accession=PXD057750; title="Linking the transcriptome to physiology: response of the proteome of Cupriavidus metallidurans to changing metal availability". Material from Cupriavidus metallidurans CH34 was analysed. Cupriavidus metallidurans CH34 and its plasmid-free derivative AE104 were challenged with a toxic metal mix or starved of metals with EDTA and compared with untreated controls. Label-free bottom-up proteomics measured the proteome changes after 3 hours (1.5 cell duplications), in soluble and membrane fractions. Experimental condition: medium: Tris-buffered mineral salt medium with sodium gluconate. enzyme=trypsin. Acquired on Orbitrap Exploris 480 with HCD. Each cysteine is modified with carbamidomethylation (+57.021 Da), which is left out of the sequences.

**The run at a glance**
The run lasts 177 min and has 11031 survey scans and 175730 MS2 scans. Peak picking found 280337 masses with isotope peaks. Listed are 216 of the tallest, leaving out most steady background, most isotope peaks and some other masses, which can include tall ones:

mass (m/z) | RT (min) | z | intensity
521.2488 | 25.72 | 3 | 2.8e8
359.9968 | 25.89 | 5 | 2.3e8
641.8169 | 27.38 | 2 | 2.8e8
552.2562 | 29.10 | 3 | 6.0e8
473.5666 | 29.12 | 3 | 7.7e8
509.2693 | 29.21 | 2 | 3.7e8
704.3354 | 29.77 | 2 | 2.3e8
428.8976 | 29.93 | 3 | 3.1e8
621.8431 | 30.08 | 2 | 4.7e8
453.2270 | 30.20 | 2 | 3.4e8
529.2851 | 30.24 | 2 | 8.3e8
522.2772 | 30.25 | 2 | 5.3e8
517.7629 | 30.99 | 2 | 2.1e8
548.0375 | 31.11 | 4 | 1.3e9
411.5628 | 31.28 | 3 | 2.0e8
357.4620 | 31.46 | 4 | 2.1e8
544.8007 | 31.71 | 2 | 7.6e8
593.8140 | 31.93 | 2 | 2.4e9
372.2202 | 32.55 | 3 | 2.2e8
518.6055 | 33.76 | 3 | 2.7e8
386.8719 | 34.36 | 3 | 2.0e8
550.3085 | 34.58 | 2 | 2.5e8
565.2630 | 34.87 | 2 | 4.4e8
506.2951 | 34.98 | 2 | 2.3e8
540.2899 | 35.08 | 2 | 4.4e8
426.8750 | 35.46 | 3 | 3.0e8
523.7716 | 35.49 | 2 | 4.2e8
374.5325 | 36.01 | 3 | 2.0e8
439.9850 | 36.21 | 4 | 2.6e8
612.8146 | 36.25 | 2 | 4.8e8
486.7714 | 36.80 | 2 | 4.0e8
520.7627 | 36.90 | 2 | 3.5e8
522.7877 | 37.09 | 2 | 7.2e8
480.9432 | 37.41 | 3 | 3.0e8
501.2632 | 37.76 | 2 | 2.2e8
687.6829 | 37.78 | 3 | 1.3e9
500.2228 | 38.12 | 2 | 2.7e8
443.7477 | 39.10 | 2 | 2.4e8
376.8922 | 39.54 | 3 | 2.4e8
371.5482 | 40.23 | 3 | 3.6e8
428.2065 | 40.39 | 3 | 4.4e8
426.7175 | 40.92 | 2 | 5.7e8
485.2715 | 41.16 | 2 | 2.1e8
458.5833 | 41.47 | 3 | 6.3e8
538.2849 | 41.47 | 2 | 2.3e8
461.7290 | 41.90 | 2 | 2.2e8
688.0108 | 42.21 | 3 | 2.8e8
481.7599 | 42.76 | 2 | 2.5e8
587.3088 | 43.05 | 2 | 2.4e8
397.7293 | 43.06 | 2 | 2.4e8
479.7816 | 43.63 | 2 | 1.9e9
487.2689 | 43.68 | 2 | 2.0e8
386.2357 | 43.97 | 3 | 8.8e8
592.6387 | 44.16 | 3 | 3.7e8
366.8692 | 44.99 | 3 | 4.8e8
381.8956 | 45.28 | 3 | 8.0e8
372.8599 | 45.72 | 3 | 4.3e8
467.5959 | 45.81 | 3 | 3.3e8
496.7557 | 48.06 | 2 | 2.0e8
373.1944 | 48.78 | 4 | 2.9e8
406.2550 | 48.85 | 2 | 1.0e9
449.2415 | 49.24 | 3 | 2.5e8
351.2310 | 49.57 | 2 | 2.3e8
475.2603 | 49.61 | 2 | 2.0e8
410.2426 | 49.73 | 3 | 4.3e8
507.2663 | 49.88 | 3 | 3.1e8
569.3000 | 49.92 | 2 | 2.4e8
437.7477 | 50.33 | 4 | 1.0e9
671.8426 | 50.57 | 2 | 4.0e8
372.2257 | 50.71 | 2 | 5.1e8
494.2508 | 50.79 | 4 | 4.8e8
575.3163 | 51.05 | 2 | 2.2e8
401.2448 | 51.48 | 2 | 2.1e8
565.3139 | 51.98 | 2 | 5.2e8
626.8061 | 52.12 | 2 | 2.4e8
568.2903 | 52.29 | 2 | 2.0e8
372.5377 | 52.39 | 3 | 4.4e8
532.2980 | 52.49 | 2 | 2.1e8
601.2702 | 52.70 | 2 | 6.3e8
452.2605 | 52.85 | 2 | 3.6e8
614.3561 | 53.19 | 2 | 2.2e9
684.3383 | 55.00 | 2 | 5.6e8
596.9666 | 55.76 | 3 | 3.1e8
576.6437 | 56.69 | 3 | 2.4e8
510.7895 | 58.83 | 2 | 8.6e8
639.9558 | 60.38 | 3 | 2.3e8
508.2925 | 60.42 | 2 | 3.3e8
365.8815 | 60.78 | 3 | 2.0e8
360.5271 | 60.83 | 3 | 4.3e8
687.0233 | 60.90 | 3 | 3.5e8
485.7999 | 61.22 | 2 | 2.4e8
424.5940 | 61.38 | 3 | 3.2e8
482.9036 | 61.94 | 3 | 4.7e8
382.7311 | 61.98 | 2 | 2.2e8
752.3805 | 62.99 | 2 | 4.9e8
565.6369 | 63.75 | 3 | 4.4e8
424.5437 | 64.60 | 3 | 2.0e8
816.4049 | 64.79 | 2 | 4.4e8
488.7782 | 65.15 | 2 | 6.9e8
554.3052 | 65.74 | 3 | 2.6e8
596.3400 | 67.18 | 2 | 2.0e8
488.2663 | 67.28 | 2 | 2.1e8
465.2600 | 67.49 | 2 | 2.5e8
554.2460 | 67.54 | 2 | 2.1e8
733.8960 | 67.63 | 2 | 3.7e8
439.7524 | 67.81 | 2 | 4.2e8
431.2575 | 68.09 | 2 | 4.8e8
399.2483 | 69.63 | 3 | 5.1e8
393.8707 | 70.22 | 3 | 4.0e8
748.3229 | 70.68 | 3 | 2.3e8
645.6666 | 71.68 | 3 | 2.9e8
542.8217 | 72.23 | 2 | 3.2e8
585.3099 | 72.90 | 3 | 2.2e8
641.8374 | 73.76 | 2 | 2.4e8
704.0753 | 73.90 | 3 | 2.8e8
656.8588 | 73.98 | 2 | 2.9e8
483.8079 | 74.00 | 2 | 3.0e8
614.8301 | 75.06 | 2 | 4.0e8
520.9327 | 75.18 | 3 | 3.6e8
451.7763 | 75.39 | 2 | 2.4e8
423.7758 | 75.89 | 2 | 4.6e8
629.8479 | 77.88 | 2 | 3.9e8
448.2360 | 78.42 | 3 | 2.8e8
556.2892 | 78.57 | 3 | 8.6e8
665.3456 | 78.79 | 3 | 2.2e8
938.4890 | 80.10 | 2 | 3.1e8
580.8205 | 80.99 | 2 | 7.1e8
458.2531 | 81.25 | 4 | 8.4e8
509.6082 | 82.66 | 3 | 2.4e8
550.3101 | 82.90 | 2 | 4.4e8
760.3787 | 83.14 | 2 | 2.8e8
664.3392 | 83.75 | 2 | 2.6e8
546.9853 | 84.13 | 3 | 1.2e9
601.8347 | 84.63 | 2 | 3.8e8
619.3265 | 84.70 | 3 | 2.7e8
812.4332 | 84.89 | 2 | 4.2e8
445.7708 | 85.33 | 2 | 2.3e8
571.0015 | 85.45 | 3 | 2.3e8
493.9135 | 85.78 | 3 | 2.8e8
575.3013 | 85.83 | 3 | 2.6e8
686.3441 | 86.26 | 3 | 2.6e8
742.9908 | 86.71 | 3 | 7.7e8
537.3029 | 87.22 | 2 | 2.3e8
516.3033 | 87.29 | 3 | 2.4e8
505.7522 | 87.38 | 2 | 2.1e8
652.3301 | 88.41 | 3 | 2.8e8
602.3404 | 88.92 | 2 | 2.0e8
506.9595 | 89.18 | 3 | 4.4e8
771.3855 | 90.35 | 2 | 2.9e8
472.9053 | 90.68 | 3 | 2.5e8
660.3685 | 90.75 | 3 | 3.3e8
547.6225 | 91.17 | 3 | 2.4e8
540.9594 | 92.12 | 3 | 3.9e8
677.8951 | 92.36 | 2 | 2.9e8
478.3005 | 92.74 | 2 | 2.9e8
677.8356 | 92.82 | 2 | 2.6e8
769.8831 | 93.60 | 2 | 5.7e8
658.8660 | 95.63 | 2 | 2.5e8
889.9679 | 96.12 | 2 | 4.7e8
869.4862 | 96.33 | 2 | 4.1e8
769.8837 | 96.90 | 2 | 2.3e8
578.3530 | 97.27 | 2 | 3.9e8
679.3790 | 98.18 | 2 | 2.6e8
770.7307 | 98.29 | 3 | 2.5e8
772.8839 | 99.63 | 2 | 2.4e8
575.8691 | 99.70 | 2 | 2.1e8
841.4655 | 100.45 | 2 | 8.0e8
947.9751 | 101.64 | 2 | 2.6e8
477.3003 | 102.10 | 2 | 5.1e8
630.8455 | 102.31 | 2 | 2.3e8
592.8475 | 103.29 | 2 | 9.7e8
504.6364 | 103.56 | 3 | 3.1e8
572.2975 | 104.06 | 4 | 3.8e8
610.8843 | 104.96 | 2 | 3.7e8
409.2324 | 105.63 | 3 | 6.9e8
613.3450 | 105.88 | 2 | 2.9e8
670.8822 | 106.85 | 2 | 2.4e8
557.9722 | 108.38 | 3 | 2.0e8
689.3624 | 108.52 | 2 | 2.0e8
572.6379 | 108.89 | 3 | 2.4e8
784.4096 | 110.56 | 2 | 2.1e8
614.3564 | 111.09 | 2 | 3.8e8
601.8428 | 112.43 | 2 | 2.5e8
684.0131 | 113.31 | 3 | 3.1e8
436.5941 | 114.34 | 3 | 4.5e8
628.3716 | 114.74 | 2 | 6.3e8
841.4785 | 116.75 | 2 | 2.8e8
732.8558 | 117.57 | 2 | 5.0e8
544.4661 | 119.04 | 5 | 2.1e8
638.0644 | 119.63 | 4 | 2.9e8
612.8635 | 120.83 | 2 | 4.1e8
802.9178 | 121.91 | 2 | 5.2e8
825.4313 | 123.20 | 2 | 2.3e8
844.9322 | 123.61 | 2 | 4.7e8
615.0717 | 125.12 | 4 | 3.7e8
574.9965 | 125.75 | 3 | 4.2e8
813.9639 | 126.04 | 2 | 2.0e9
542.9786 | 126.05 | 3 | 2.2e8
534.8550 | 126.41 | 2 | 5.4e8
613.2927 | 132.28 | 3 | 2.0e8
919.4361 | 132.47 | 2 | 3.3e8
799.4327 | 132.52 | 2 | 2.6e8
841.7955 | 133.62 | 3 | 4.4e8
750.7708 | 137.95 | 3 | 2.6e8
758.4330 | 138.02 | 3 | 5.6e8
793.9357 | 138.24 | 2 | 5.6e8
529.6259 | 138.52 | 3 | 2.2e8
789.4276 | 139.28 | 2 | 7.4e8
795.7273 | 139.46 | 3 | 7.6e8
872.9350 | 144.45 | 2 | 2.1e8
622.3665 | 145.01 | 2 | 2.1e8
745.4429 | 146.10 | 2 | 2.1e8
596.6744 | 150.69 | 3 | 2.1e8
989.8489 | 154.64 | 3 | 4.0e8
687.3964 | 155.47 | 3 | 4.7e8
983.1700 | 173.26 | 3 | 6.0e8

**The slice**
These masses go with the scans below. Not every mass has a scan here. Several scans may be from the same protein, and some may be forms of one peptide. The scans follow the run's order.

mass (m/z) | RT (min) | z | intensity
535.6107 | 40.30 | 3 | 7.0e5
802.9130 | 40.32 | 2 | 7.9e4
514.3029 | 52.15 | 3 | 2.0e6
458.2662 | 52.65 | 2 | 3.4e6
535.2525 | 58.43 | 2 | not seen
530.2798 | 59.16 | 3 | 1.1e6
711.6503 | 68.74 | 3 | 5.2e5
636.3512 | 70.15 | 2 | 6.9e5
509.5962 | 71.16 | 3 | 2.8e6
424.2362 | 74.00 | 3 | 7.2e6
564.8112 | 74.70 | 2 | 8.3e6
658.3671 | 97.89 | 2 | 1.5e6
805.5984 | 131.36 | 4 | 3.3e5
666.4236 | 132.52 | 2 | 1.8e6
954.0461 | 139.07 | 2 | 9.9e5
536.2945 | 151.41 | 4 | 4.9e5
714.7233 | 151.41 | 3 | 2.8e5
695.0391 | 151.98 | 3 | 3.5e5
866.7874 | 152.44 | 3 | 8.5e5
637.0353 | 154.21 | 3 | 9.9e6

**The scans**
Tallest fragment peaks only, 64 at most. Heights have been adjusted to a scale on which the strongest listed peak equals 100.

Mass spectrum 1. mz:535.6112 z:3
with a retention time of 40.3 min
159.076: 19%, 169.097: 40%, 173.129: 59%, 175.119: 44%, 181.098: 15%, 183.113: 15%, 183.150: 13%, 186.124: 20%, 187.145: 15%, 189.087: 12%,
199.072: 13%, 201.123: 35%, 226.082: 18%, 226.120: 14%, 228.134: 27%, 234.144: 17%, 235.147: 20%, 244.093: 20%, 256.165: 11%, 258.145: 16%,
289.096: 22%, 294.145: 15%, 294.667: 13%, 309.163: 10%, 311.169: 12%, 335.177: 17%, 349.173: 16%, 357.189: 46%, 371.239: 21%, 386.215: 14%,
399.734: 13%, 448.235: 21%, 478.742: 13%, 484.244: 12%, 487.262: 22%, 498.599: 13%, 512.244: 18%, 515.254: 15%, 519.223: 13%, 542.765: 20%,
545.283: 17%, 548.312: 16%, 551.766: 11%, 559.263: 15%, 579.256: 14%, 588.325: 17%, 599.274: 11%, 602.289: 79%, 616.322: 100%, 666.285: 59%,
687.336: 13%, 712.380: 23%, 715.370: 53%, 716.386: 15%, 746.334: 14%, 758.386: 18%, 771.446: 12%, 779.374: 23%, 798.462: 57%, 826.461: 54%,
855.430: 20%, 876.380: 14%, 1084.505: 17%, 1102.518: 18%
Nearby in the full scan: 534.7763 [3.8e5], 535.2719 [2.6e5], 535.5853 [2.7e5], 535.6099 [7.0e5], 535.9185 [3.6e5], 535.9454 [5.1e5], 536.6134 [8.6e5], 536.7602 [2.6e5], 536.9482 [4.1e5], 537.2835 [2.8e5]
Matched peaks: 175.119 = y1 +R; 579.256 = y4 +EM(ox)Q; 666.285 = y5 +S; 779.374 = y6 +L; 448.235 = b3 +YQR; 545.283 = b4 +P; 616.322 = b5 +A; 357.189 = b6++ +P; 826.461 = b7 +I; 386.215 = y3-CH4SO; 515.254 = y4-CH4SO; 602.289 = y5-CH4SO; 715.370 = y6-CH4SO; 712.380 = y12-H2O++; 588.325 = a5; 798.462 = a7; 687.336 = int. PILSEM(ox)
Suggested sequence: YQRPAPILSEM(ox)QR (near certain)

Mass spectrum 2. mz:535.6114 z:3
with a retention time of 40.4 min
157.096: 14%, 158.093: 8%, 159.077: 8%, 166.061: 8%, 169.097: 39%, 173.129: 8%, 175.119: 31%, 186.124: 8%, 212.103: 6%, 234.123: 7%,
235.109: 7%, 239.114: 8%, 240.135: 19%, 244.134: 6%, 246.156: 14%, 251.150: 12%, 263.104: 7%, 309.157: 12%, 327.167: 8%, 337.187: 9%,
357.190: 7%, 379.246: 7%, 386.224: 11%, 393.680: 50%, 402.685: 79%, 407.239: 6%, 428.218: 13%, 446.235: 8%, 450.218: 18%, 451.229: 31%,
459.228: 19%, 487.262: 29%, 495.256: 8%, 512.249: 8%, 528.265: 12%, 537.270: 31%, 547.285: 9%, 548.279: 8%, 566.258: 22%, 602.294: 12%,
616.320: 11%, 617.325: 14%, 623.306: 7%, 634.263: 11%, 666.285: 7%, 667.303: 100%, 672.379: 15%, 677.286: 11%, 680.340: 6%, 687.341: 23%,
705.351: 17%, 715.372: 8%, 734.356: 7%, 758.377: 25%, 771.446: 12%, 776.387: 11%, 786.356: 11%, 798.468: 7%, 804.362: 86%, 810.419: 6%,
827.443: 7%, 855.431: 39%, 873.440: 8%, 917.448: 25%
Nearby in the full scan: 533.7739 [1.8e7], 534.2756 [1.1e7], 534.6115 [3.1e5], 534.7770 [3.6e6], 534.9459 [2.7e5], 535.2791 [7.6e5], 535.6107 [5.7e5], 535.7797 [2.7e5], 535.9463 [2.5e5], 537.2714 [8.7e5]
The same precursor as scan 1 and at about the same time. The peaks in common include scan 1's b5, b6++, y1 and y5.
Matched peaks: 175.119 = y1 +R; 450.218 = y3 +M(ox)Q; 666.285 = y5 +SE; 495.256 = y8++ +PIL; 616.320 = b5; 357.190 = b6++ +P; 158.093 = y1-NH3; 715.372 = y6-CH4SO
Suggested sequence: YQRPAPILSEM(ox)QR (very likely)

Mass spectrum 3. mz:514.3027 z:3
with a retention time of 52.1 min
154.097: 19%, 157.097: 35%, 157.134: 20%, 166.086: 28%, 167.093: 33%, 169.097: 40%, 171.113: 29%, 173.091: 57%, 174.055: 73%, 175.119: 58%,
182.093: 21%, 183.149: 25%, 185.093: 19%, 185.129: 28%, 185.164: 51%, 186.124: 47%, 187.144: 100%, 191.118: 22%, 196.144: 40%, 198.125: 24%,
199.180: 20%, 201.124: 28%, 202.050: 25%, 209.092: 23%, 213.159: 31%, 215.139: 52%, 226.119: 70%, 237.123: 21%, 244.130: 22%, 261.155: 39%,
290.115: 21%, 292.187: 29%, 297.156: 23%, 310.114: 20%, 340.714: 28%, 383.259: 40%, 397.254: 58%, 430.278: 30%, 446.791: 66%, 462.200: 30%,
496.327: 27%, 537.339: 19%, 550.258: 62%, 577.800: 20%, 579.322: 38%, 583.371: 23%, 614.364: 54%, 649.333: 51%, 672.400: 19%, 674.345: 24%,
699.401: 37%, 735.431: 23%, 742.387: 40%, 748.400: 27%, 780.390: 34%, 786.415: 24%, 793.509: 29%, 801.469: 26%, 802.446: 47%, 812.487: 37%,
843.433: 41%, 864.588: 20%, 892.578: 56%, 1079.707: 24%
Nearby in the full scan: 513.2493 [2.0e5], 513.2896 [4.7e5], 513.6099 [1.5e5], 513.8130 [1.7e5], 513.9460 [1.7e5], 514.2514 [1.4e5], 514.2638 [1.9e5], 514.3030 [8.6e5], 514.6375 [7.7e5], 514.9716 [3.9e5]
Matched peaks: 175.119 = y1 +R; 735.431 = y12++; 185.129 = b2 +AL; 186.124 = y3-H2O++; 157.134 = a2
Suggested sequence: ALLQGLRRDEITR (long shot)

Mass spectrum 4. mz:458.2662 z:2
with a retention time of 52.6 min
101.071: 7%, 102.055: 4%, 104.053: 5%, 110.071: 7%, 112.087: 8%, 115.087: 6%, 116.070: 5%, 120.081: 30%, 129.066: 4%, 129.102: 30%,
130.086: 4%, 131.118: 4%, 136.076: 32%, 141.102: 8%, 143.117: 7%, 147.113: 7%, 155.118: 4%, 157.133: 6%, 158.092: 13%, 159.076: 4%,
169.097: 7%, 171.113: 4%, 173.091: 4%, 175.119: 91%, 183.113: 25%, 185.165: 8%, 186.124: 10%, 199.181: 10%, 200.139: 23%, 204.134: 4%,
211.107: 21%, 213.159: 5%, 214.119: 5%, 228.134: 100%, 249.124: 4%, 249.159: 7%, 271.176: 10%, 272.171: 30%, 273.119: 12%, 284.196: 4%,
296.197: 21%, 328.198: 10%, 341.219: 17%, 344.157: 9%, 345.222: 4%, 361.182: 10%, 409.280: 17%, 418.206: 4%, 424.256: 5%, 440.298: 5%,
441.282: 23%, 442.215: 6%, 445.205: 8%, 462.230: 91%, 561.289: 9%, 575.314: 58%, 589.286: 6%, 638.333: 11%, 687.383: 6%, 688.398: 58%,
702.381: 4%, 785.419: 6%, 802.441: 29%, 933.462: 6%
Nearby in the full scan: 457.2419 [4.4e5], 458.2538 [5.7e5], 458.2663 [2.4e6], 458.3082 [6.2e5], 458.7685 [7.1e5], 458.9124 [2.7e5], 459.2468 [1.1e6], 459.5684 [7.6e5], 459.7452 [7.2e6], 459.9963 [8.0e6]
Matched peaks: 175.119 = y1 +R; 361.182 = y3 +AD; 462.230 = y4 +T; 575.314 = y5 +I; 688.398 = y6 +L; 802.441 = y7 +N; 228.134 = b2 +LN; 341.219 = b3 +L; 158.092 = y1-NH3; 273.119 = y2-NH3; 344.157 = y3-NH3; 445.205 = y4-NH3; 785.419 = y7-NH3; 211.107 = b2-NH3; 200.139 = a2; 173.091 = int. TA; 112.087 = Imm-R-NH3
Suggested sequence: LNLITADR (near certain)

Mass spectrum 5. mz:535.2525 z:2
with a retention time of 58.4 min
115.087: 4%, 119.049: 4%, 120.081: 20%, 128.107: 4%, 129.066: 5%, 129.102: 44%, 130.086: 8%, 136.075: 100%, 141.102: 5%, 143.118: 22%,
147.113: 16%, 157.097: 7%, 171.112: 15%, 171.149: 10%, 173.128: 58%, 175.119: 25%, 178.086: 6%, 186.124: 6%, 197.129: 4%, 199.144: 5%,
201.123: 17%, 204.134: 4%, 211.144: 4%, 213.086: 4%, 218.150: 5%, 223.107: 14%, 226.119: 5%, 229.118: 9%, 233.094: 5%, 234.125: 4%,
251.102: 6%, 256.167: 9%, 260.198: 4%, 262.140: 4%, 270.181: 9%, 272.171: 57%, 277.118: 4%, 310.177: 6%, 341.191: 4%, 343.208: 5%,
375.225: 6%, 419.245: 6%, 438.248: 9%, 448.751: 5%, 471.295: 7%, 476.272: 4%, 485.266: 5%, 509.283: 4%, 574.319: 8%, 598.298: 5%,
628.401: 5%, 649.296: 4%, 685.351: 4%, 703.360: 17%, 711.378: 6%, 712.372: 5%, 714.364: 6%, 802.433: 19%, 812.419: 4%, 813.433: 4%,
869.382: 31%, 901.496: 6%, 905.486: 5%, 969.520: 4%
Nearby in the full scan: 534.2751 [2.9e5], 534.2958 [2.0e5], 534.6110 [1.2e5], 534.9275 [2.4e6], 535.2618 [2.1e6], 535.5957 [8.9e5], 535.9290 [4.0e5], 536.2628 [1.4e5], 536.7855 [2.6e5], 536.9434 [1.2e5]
Matched peaks: 175.119 = y1 +R; 419.245 = y3 +LM; 649.296 = y5 +DD; 869.382 = y7 +GY; 201.123 = b2 +TV; 173.128 = a2; 136.075 = Imm-Y
Suggested sequence: TVGYDDLMR (toss-up)

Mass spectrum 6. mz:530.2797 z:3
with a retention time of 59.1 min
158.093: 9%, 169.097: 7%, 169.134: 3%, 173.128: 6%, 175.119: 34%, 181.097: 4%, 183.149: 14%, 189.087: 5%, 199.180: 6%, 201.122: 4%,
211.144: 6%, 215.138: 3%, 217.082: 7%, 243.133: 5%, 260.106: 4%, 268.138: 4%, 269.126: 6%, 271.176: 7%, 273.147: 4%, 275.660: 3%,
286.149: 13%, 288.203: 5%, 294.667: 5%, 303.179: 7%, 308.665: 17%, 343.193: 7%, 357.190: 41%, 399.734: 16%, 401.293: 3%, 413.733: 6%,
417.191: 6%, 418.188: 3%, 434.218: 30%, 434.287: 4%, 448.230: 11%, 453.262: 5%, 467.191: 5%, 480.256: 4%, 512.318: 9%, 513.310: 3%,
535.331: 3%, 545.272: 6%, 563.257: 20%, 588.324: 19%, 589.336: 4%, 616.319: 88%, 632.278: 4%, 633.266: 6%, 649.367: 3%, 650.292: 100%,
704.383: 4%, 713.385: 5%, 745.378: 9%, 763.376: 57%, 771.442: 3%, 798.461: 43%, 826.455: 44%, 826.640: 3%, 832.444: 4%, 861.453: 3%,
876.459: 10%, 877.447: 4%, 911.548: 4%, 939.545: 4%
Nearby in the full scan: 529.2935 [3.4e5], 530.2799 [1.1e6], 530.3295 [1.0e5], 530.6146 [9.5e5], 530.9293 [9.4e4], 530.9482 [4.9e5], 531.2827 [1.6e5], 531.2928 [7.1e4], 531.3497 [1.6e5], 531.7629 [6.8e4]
Compared with scan 1, the neutral mass is about 15.99 Da lighter. Shared peaks include scan 1's b3, b5, b6++, b7 and y1. Moved by the same mass: scan 1's y4 to 563.257, y5 to 650.292, y6 to 763.376.
Matched peaks: 175.119 = y1 +R; 303.179 = y2 +Q; 434.218 = y3 +M; 563.257 = y4 +E; 650.292 = y5 +S; 763.376 = y6 +L; 876.459 = y7 +I; 448.230 = b3 +YQR; 273.147 = b4++ +P; 616.319 = b5 +A; 308.665 = b5++; 357.190 = b6++ +P; 826.455 = b7 +I; 413.733 = b7++; 939.545 = b8 +L; 158.093 = y1-NH3; 286.149 = y2-NH3; 417.191 = y3-NH3; 632.278 = y5-H2O; 633.266 = y5-NH3; 704.383 = y12-H2O++; 588.324 = a5; 798.461 = a7; 911.548 = a8; 169.097 = int. PA; 173.128 = int. LS-CO; 183.149 = int. PI-CO; 189.087 = int. SE-CO; 201.122 = int. LS; 211.144 = int. PI; 217.082 = int. SE; 260.106 = int. MQ
Suggested sequence: YQRPAPILSEMQR (near certain)

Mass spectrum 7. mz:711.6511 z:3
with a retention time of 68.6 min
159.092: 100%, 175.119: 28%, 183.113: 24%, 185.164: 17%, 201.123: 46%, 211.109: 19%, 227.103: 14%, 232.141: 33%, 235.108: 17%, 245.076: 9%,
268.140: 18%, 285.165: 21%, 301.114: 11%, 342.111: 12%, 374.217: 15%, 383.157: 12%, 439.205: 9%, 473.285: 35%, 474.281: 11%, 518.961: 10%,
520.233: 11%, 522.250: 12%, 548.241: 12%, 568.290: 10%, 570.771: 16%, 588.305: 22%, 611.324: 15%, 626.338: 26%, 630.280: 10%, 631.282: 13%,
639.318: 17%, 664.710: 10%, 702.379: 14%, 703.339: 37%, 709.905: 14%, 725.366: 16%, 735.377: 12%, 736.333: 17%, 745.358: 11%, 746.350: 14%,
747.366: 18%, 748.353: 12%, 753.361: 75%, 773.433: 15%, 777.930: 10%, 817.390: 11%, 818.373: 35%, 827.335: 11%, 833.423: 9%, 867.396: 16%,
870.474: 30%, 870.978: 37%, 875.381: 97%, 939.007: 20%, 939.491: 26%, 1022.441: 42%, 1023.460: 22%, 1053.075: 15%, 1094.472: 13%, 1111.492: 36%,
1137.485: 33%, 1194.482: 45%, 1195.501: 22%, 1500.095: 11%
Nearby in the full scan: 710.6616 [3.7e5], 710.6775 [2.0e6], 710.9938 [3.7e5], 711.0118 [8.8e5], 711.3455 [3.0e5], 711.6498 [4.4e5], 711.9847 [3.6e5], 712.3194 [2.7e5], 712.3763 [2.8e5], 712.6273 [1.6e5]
Matched peaks: 175.119 = y1 +R; 232.141 = y2 +G; 473.285 = y4 +QL; 588.305 = y5 +D; 703.339 = y6 +D; 818.373 = y7 +D; 875.381 = y8 +G; 1022.441 = y9 +F; 1137.485 = y10 +D; 1194.482 = y11 +G; 285.165 = b2 +QR; 568.290 = b5 +PEG; 639.318 = b6 +A; 753.361 = b7 +N; 1111.492 = b10 +WGD; 268.140 = b2-NH3; 736.333 = b7-NH3; 1094.472 = b10-NH3; 611.324 = a6; 725.366 = a7; 227.103 = int. PE; 159.092 = Imm-W
Suggested sequence: QRPEGANWGDFGDDDQLGR (near certain)

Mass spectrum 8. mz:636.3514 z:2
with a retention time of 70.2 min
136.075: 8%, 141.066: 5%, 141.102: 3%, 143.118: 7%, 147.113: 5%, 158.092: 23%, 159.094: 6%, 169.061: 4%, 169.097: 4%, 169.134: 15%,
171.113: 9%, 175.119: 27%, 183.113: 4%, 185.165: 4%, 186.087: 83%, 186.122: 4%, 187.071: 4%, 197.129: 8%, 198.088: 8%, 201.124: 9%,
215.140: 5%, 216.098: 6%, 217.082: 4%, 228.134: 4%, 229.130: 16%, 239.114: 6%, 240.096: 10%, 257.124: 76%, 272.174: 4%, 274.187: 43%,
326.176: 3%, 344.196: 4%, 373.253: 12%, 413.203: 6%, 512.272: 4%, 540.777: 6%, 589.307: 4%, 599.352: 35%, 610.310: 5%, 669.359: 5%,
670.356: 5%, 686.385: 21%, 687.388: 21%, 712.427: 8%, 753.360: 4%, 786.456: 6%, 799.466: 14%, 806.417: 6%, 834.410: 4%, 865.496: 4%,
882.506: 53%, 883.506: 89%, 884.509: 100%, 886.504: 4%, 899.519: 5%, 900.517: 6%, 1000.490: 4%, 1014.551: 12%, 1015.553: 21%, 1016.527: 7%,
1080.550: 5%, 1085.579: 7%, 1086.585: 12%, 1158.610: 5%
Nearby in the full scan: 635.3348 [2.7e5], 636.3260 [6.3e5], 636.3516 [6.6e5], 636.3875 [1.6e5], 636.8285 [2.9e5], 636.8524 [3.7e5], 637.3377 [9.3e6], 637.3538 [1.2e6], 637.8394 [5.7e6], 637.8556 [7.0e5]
Matched peaks: 175.119 = y1 +R; 274.187 = y2 +V; 599.352 = y5 +PID; 712.427 = y6 +I; 799.466 = y7 +S; 900.517 = y8 +T; 1014.551 = y9 +N; 1158.610 = y11 +GS; 171.113 = b2 +LG; 158.092 = y1-NH3; 882.506 = y8-H2O; 1080.550 = b11-NH3; 143.118 = a2; 159.094 = y1-NH3 isotope
Suggested sequence: LGSNTSIPIDVR (near certain)

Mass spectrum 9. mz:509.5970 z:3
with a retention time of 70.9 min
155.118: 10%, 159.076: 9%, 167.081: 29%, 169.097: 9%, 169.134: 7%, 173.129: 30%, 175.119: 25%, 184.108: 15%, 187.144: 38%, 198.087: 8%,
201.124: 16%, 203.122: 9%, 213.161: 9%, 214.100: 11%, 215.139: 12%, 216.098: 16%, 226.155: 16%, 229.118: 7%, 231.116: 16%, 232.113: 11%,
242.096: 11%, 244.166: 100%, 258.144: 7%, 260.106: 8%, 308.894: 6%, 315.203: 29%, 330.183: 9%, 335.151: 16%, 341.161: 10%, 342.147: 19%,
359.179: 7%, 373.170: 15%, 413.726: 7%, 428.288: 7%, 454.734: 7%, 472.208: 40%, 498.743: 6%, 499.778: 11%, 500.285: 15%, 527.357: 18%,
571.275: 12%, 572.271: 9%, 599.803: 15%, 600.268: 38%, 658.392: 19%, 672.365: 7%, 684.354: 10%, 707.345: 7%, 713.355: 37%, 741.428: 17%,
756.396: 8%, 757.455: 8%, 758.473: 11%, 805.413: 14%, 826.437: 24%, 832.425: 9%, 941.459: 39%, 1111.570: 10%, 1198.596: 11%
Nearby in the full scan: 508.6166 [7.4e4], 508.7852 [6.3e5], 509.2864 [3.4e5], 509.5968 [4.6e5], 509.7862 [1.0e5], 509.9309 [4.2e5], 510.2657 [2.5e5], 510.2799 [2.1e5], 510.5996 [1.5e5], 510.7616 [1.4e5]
Matched peaks: 175.119 = y1 +R; 335.151 = y2 +C; 472.208 = y3 +H; 600.268 = y4 +Q; 713.355 = y5 +L; 826.437 = y6 +L; 413.726 = y6++; 941.459 = y7 +D; 1111.570 = y9 +GL; 1198.596 = y10 +S; 599.803 = y10++; 707.345 = y13++ +SGA; 201.124 = b2 +LS; 258.144 = b3 +G; 173.129 = a2; 198.087 = int. SGA-H2O; 216.098 = int. SGA; 373.170 = int. SGLD
Suggested sequence: LSGASGLDLLQHCR (near certain)
Likely also present: QMVMVLAPK (2+, m/z 508.79): 244.166 = y2; 260.106 = b2; 315.203 = y3; 428.288 = y4; 527.357 = y5; 658.392 = y6

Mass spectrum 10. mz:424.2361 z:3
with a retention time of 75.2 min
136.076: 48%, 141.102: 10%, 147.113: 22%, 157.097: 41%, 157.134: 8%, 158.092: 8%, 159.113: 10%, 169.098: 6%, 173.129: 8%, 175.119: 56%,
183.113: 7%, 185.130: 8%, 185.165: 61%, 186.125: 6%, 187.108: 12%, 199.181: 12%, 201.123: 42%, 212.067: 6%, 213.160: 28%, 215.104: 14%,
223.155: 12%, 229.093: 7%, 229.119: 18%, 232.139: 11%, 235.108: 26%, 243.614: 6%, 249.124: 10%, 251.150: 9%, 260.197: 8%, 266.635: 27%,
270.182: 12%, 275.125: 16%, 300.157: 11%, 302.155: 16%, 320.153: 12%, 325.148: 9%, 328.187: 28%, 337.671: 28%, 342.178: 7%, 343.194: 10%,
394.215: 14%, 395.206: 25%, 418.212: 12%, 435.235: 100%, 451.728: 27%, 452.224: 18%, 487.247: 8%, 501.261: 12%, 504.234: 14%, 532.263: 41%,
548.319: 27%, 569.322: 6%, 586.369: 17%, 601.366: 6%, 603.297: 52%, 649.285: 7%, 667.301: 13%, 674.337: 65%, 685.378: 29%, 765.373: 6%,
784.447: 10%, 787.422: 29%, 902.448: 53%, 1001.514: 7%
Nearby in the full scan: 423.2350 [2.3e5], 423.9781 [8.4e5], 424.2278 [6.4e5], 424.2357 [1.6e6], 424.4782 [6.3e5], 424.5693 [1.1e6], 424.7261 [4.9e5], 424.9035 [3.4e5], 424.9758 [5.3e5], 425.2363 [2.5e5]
Matched peaks: 175.119 = y1 +R; 232.139 = y2 +G; 395.206 = y3 +Y; 532.263 = y4 +H; 266.635 = y4++; 603.297 = y5 +A; 302.155 = y5++; 674.337 = y6 +A; 337.671 = y6++; 787.422 = y7 +L; 394.215 = y7++; 902.448 = y8 +D; 451.728 = y8++; 1001.514 = y9 +V; 501.261 = y9++; 157.097 = b2 +GV; 270.182 = b3 +L; 158.092 = y1-NH3; 157.134 = int. LA-CO; 185.130 = int. LA; 185.165 = int. VL-CO; 187.108 = int. VD-CO; 201.123 = int. DL-CO; 213.160 = int. VL; 215.104 = int. VD; 229.119 = int. DL; 300.157 = int. DLA; 328.187 = int. LVD; 136.076 = Imm-Y
Suggested sequence: GVLVDLAAHYGR (near certain)

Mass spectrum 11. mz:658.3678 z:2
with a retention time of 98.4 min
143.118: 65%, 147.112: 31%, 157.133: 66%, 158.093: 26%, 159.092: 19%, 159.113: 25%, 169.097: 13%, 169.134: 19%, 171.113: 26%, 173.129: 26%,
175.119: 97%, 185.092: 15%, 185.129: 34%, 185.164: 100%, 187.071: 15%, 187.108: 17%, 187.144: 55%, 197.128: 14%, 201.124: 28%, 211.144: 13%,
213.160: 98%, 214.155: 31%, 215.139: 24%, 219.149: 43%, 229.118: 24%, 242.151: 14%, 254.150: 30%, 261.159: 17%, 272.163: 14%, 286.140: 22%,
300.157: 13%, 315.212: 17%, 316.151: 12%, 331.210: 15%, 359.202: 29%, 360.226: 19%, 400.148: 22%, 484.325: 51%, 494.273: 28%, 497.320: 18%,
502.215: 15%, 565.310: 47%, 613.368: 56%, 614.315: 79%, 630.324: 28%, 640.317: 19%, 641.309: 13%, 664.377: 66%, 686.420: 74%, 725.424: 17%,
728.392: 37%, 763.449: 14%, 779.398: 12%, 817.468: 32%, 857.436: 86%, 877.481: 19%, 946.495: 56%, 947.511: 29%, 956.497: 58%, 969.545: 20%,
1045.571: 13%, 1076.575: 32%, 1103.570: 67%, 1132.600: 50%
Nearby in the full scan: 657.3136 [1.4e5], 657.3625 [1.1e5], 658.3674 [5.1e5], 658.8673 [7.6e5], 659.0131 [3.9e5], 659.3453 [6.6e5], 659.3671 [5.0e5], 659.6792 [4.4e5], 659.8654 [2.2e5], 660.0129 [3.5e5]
Matched peaks: 175.119 = y1 +R; 484.325 = y4 +PLV; 613.368 = y5 +E; 728.392 = y6 +D; 857.436 = y7 +E; 956.497 = y8 +V; 1103.570 = y9 +F; 213.160 = b2 +VL; 360.226 = b3 +F; 158.093 = y1-NH3; 185.164 = a2
Suggested sequence: VLFVEDEPLVR (near certain)

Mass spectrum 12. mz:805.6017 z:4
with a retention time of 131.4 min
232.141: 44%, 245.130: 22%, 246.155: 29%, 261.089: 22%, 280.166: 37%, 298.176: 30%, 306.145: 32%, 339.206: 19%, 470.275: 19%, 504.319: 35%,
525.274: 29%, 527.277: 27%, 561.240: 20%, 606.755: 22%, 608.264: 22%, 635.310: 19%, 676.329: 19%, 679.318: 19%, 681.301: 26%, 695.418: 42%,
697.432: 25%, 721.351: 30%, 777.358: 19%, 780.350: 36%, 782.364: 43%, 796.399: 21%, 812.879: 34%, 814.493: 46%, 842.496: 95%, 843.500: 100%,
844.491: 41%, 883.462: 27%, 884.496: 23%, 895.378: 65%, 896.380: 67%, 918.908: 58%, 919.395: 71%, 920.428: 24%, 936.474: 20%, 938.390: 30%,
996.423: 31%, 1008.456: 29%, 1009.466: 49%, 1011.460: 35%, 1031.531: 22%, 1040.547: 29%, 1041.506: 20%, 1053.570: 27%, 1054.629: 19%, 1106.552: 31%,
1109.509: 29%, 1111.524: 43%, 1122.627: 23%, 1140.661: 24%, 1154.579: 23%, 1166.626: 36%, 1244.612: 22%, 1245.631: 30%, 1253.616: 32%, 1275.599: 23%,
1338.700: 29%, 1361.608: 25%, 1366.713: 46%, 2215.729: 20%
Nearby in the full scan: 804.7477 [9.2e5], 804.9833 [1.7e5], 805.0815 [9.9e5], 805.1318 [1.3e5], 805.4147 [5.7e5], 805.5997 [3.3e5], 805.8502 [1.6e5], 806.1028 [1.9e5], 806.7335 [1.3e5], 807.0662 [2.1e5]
Matched peaks: 232.141 = y2 +GR; 938.390 = y8; 606.755 = y10++ +HH; 777.358 = y13++ +EVL; 812.879 = y14++ +A; 918.908 = y16++ +PD; 1011.460 = y18++ +GQ; 306.145 = b3 +TGF; 996.423 = b9
Suggested sequence: TGFAEMVMEMAGQPDAEVLHHSCCALDGR (very likely)

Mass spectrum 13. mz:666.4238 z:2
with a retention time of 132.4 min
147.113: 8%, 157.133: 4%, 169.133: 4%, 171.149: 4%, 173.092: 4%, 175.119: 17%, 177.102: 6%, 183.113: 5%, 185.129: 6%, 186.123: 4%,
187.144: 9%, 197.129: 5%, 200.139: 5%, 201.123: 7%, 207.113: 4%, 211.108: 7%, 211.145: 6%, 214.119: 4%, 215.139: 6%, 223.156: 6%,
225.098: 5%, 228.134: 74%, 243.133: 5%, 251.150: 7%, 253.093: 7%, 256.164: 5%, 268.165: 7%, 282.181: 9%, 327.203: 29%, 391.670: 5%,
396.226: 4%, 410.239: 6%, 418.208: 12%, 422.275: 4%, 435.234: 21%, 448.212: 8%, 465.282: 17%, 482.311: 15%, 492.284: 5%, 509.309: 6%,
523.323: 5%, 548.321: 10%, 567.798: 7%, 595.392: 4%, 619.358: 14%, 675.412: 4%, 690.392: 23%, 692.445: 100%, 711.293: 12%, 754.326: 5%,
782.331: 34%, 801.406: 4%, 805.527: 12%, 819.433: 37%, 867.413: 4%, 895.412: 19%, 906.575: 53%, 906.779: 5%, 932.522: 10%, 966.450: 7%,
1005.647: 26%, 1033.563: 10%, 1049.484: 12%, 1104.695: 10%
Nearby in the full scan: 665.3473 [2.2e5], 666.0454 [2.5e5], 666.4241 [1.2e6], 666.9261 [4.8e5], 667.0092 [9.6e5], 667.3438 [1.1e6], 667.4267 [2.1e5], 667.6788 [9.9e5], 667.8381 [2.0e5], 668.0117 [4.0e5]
Matched peaks: 175.119 = y1 +R; 482.311 = y4 +PPL; 595.392 = y5 +L; 692.445 = y6 +P; 805.527 = y7 +I; 906.575 = y8 +T; 1005.647 = y9 +V; 228.134 = b2 +LN; 327.203 = b3 +V; 465.282 = y4-NH3; 675.412 = y6-NH3; 211.108 = b2-NH3; 509.309 = b5-H2O; 200.139 = a2; 183.113 = int. VT-H2O; 186.123 = int. NV-CO; 187.144 = int. TI-CO; 197.129 = int. TI-H2O; 201.123 = int. VT; 211.145 = int. IP; 214.119 = int. NV; 215.139 = int. TI
Suggested sequence: LNVVTIPLPPLR (near certain)
Likely also present: HLSEEDALATLEAALPYR (3+, m/z 667.01): 251.150 = b2; 435.234 = y3; 548.321 = y4; 619.358 = y5; 690.392 = y6; 711.293 = b6; 782.331 = b7; 819.433 = y7; 895.412 = b8; 932.522 = y8; 966.450 = b9; 1033.563 = y9

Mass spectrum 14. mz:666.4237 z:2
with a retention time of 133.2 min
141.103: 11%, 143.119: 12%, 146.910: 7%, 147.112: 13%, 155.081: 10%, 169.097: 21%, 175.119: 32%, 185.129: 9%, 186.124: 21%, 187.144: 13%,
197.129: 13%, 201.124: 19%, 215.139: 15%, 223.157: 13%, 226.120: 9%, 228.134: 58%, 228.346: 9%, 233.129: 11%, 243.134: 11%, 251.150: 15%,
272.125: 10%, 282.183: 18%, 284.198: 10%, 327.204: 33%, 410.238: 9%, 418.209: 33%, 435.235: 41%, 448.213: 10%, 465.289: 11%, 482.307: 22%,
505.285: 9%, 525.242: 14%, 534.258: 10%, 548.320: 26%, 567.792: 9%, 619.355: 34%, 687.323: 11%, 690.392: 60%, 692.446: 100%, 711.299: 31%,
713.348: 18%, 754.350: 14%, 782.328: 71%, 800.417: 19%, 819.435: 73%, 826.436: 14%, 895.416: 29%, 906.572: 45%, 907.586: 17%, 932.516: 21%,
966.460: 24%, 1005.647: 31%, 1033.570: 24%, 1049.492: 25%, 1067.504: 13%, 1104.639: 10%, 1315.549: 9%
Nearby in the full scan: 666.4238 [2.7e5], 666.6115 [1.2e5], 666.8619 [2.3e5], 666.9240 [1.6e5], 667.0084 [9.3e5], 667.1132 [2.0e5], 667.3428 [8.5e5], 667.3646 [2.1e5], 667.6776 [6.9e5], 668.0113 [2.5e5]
Same precursor as scan 13. Recurring here: scan 13's b2, b3, y1, y4, y6, y8 and y9.
Matched peaks: 175.119 = y1 +R; 482.307 = y4 +PPL; 692.446 = y6 +PL; 906.572 = y8 +TI; 1005.647 = y9 +V; 228.134 = b2 +LN; 327.204 = b3 +V; 465.289 = y4-NH3
Suggested sequence: LNVVTIPLPPLR (near certain)

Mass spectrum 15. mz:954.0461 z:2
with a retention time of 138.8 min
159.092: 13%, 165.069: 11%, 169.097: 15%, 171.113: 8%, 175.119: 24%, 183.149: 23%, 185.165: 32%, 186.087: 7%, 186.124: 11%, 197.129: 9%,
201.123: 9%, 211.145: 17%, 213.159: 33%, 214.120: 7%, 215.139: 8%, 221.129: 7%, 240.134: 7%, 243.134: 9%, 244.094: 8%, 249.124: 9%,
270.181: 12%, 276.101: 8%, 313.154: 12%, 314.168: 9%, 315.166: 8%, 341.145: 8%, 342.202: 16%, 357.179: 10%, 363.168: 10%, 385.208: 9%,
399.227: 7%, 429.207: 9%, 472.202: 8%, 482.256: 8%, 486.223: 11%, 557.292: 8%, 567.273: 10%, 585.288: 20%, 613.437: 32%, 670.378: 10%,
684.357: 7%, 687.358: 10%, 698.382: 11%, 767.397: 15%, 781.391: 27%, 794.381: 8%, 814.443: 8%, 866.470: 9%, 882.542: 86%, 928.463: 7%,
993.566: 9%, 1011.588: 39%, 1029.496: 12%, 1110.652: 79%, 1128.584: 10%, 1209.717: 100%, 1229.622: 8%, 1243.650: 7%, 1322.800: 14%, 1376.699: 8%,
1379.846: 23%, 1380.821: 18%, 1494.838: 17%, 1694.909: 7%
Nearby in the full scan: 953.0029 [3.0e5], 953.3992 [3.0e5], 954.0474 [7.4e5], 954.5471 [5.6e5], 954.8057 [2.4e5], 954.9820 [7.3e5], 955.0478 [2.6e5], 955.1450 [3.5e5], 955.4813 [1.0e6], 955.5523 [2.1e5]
Matched peaks: 175.119 = y1 +R; 613.437 = y5; 882.542 = y8 +PGD; 1011.588 = y9 +E; 1110.652 = y10 +V; 1209.717 = y11 +V; 1322.800 = y12 +I; 1379.846 = y13 +G; 1494.838 = y14 +D; 1694.909 = y16 +EA; 213.159 = b2 +VI; 342.202 = b3 +E; 585.288 = b6 +ADG; 698.382 = b7 +I; 993.566 = y9-H2O; 567.273 = b6-H2O; 185.165 = a2; 557.292 = a6; 670.378 = a7; 171.113 = int. GI; 215.139 = int. IE-CO; 243.134 = int. IE; 244.094 = int. ADG; 270.181 = int. GIV; 357.179 = int. ADGI; 385.208 = int. DGIV
Suggested sequence: VIEADGIVVEPGDILVLR (near certain)
Likely also present: FTNVAFTVTFPMGVYSK (2+, m/z 954.98): 249.124 = b2; 363.168 = b3; 781.391 = b7; 928.463 = y8; 1229.622 = y11; 1376.699 = y12

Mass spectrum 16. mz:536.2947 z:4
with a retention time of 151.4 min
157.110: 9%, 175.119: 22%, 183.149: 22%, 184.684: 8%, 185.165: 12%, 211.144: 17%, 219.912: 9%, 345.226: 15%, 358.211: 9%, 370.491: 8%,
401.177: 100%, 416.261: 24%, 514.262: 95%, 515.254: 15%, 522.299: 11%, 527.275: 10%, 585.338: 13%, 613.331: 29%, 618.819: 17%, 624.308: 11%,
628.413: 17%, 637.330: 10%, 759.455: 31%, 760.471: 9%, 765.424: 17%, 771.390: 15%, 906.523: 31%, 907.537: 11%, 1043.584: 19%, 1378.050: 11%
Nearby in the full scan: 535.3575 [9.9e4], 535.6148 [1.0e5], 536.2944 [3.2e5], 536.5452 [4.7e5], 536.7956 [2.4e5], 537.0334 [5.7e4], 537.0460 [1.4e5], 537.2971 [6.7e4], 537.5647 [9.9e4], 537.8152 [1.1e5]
Matched peaks: 175.119 = y1 +R; 345.226 = y3 +AV; 416.261 = y4 +A; 628.413 = y6 +LV; 759.455 = y7 +M; 906.523 = y8 +F; 1043.584 = y9 +H; 522.299 = y9++; 765.424 = y13++; 401.177 = b3 +RED; 514.262 = b4 +I; 613.331 = b5 +V; 618.819 = b10++; 157.110 = y1-H2O; 585.338 = a5; 183.149 = int. PL-CO; 211.144 = int. PL; 358.211 = int. PLF
Suggested sequence: REDIVPLFEHFMLVAAVR (near certain)

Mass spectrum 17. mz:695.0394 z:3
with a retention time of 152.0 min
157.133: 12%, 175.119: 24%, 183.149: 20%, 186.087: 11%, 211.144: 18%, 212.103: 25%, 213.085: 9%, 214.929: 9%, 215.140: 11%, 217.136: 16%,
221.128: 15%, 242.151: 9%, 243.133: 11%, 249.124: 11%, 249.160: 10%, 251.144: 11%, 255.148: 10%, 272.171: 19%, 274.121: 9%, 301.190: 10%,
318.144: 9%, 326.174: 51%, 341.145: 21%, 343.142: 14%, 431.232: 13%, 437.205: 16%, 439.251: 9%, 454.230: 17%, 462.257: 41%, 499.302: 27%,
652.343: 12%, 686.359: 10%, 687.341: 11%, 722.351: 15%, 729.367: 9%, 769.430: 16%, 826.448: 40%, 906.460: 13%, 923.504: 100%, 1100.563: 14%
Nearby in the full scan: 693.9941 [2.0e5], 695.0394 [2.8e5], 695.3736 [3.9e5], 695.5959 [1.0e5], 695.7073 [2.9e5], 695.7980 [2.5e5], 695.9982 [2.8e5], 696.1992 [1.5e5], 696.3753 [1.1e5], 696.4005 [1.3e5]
Matched peaks: 175.119 = y1 +R; 272.171 = y2 +P; 499.302 = y4 +LN; 769.430 = y7 +GNV; 826.448 = y8 +G; 923.504 = y9 +P; 462.257 = y9++; 249.124 = b2 +TF; 722.351 = b6; 255.148 = y2-NH3; 221.128 = a2; 183.149 = int. LP-CO; 211.144 = int. LP; 212.103 = int. NP; 274.121 = int. CL
Suggested sequence: TFCLSLPLDLPGGNVLNPR (very likely)

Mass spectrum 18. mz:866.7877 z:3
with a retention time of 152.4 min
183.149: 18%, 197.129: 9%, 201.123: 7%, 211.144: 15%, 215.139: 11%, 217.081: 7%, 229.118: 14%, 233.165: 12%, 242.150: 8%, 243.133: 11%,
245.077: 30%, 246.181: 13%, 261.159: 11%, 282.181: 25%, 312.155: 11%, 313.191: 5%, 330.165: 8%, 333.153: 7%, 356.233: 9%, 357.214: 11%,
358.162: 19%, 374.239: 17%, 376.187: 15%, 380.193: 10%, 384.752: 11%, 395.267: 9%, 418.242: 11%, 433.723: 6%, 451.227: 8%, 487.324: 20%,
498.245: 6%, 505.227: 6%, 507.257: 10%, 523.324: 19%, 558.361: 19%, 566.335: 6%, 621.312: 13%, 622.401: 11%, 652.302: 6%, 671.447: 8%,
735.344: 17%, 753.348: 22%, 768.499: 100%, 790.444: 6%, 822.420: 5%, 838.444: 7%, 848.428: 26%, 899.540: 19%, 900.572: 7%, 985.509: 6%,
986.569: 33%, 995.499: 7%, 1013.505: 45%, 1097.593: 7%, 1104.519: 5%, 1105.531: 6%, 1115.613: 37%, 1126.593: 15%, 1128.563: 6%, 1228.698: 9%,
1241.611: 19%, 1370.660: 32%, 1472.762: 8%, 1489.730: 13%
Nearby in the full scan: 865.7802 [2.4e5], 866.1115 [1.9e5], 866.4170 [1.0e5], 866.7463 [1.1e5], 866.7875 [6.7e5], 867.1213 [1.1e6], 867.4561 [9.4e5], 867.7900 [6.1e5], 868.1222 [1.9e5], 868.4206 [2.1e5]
Matched peaks: 246.181 = y2 +VK; 374.239 = y3 +Q; 487.324 = y4 +L; 558.361 = y5 +A; 671.447 = y6 +L; 768.499 = y7 +P; 384.752 = y7++; 899.540 = y8 +M; 986.569 = y9 +S; 1115.613 = y10 +E; 1228.698 = y11 +I; 1472.762 = y13 +DE; 243.133 = b2 +LE; 380.193 = b3 +H; 451.227 = b4 +A; 652.302 = b7 +SGG; 753.348 = b8 +T; 433.723 = b9++ +L; 1013.505 = b10 +F; 507.257 = b10++; 1126.593 = b11 +L; 1241.611 = b12 +D; 621.312 = b12++; 1370.660 = b13 +E; 357.214 = y3-NH3; 1097.593 = y10-H2O; 735.344 = b8-H2O; 848.428 = b9-H2O; 995.499 = b10-H2O; 215.139 = a2; 985.509 = a10; 183.149 = int. PL-CO; 201.123 = int. LD-CO; 211.144 = int. PL; 217.081 = int. ES; 229.118 = int. LD; 233.165 = int. LF-CO; 242.150 = int. LQ; 245.077 = int. DE; 261.159 = int. LF; 282.181 = int. PLA; 312.155 = int. IES-H2O; 330.165 = int. IES; 358.162 = int. LDE; 376.187 = int. FLD; 395.267 = int. PLAL; 505.227 = int. FLDE; 523.324 = int. PLALQ
Suggested sequence: LEHASGGTLFLDEIESMPLALQVK (near certain)

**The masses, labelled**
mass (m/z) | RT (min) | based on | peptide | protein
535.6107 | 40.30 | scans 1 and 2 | YQRPAPILSEM(ox)QR | dctD
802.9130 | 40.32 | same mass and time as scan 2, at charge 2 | YQRPAPILSEM(ox)QR | dctD
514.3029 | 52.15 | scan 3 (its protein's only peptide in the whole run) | ALLQGLRRDEITR (only a guess) | resU, if the peptide is right (rests on one peptide)
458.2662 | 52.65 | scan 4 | LNLITADR | Cyclase family protein (Q1LE86)
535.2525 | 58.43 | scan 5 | TVGYDDLMR (only a guess) | Cyclase family protein (Q1LE86), if the peptide is right
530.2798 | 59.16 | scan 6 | YQRPAPILSEMQR | dctD
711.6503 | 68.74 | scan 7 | QRPEGANWGDFGDDDQLGR | Cyclase family protein (Q1LE86)
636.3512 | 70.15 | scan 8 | LGSNTSIPIDVR | dctD
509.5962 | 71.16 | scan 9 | LSGASGLDLLQHCR | dctD
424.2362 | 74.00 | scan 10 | GVLVDLAAHYGR | Cyclase family protein (Q1LE86)
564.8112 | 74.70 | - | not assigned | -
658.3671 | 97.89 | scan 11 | VLFVEDEPLVR | dctD
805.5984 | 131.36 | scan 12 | TGFAEMVMEMAGQPDAEVLHHSCCALDGR | Cyclase family protein (Q1LE86)
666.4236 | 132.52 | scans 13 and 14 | LNVVTIPLPPLR | dctD
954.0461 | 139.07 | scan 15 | VIEADGIVVEPGDILVLR | Cyclase family protein (Q1LE86)
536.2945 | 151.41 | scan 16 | REDIVPLFEHFMLVAAVR | dctD
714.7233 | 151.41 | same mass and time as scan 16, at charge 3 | REDIVPLFEHFMLVAAVR | dctD
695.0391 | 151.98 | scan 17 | TFCLSLPLDLPGGNVLNPR | Cyclase family protein (Q1LE86)
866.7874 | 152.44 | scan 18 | LEHASGGTLFLDEIESMPLALQVK | dctD
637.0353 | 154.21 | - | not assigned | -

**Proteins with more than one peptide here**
- Scans 1, 2, 6, 8, 9, 11, 13, 14, 16 and 18: 7 peptides of Response regulator of C4-dicarboxylate transportsystem (dctD, Q1LRW0). These scans cover residues 10-20, 61-74, 236-259, 272-283, 309-320 and 323-353 of its 444 residues.
- Scans 4, 7, 10, 12, 15 and 17: 6 peptides of Cyclase family protein (Rmet_4678, Q1LE86). These scans cover residues 6-32, 45-63, 183-194 and 207-253 of its 352 residues. Scan 5 may belong here too.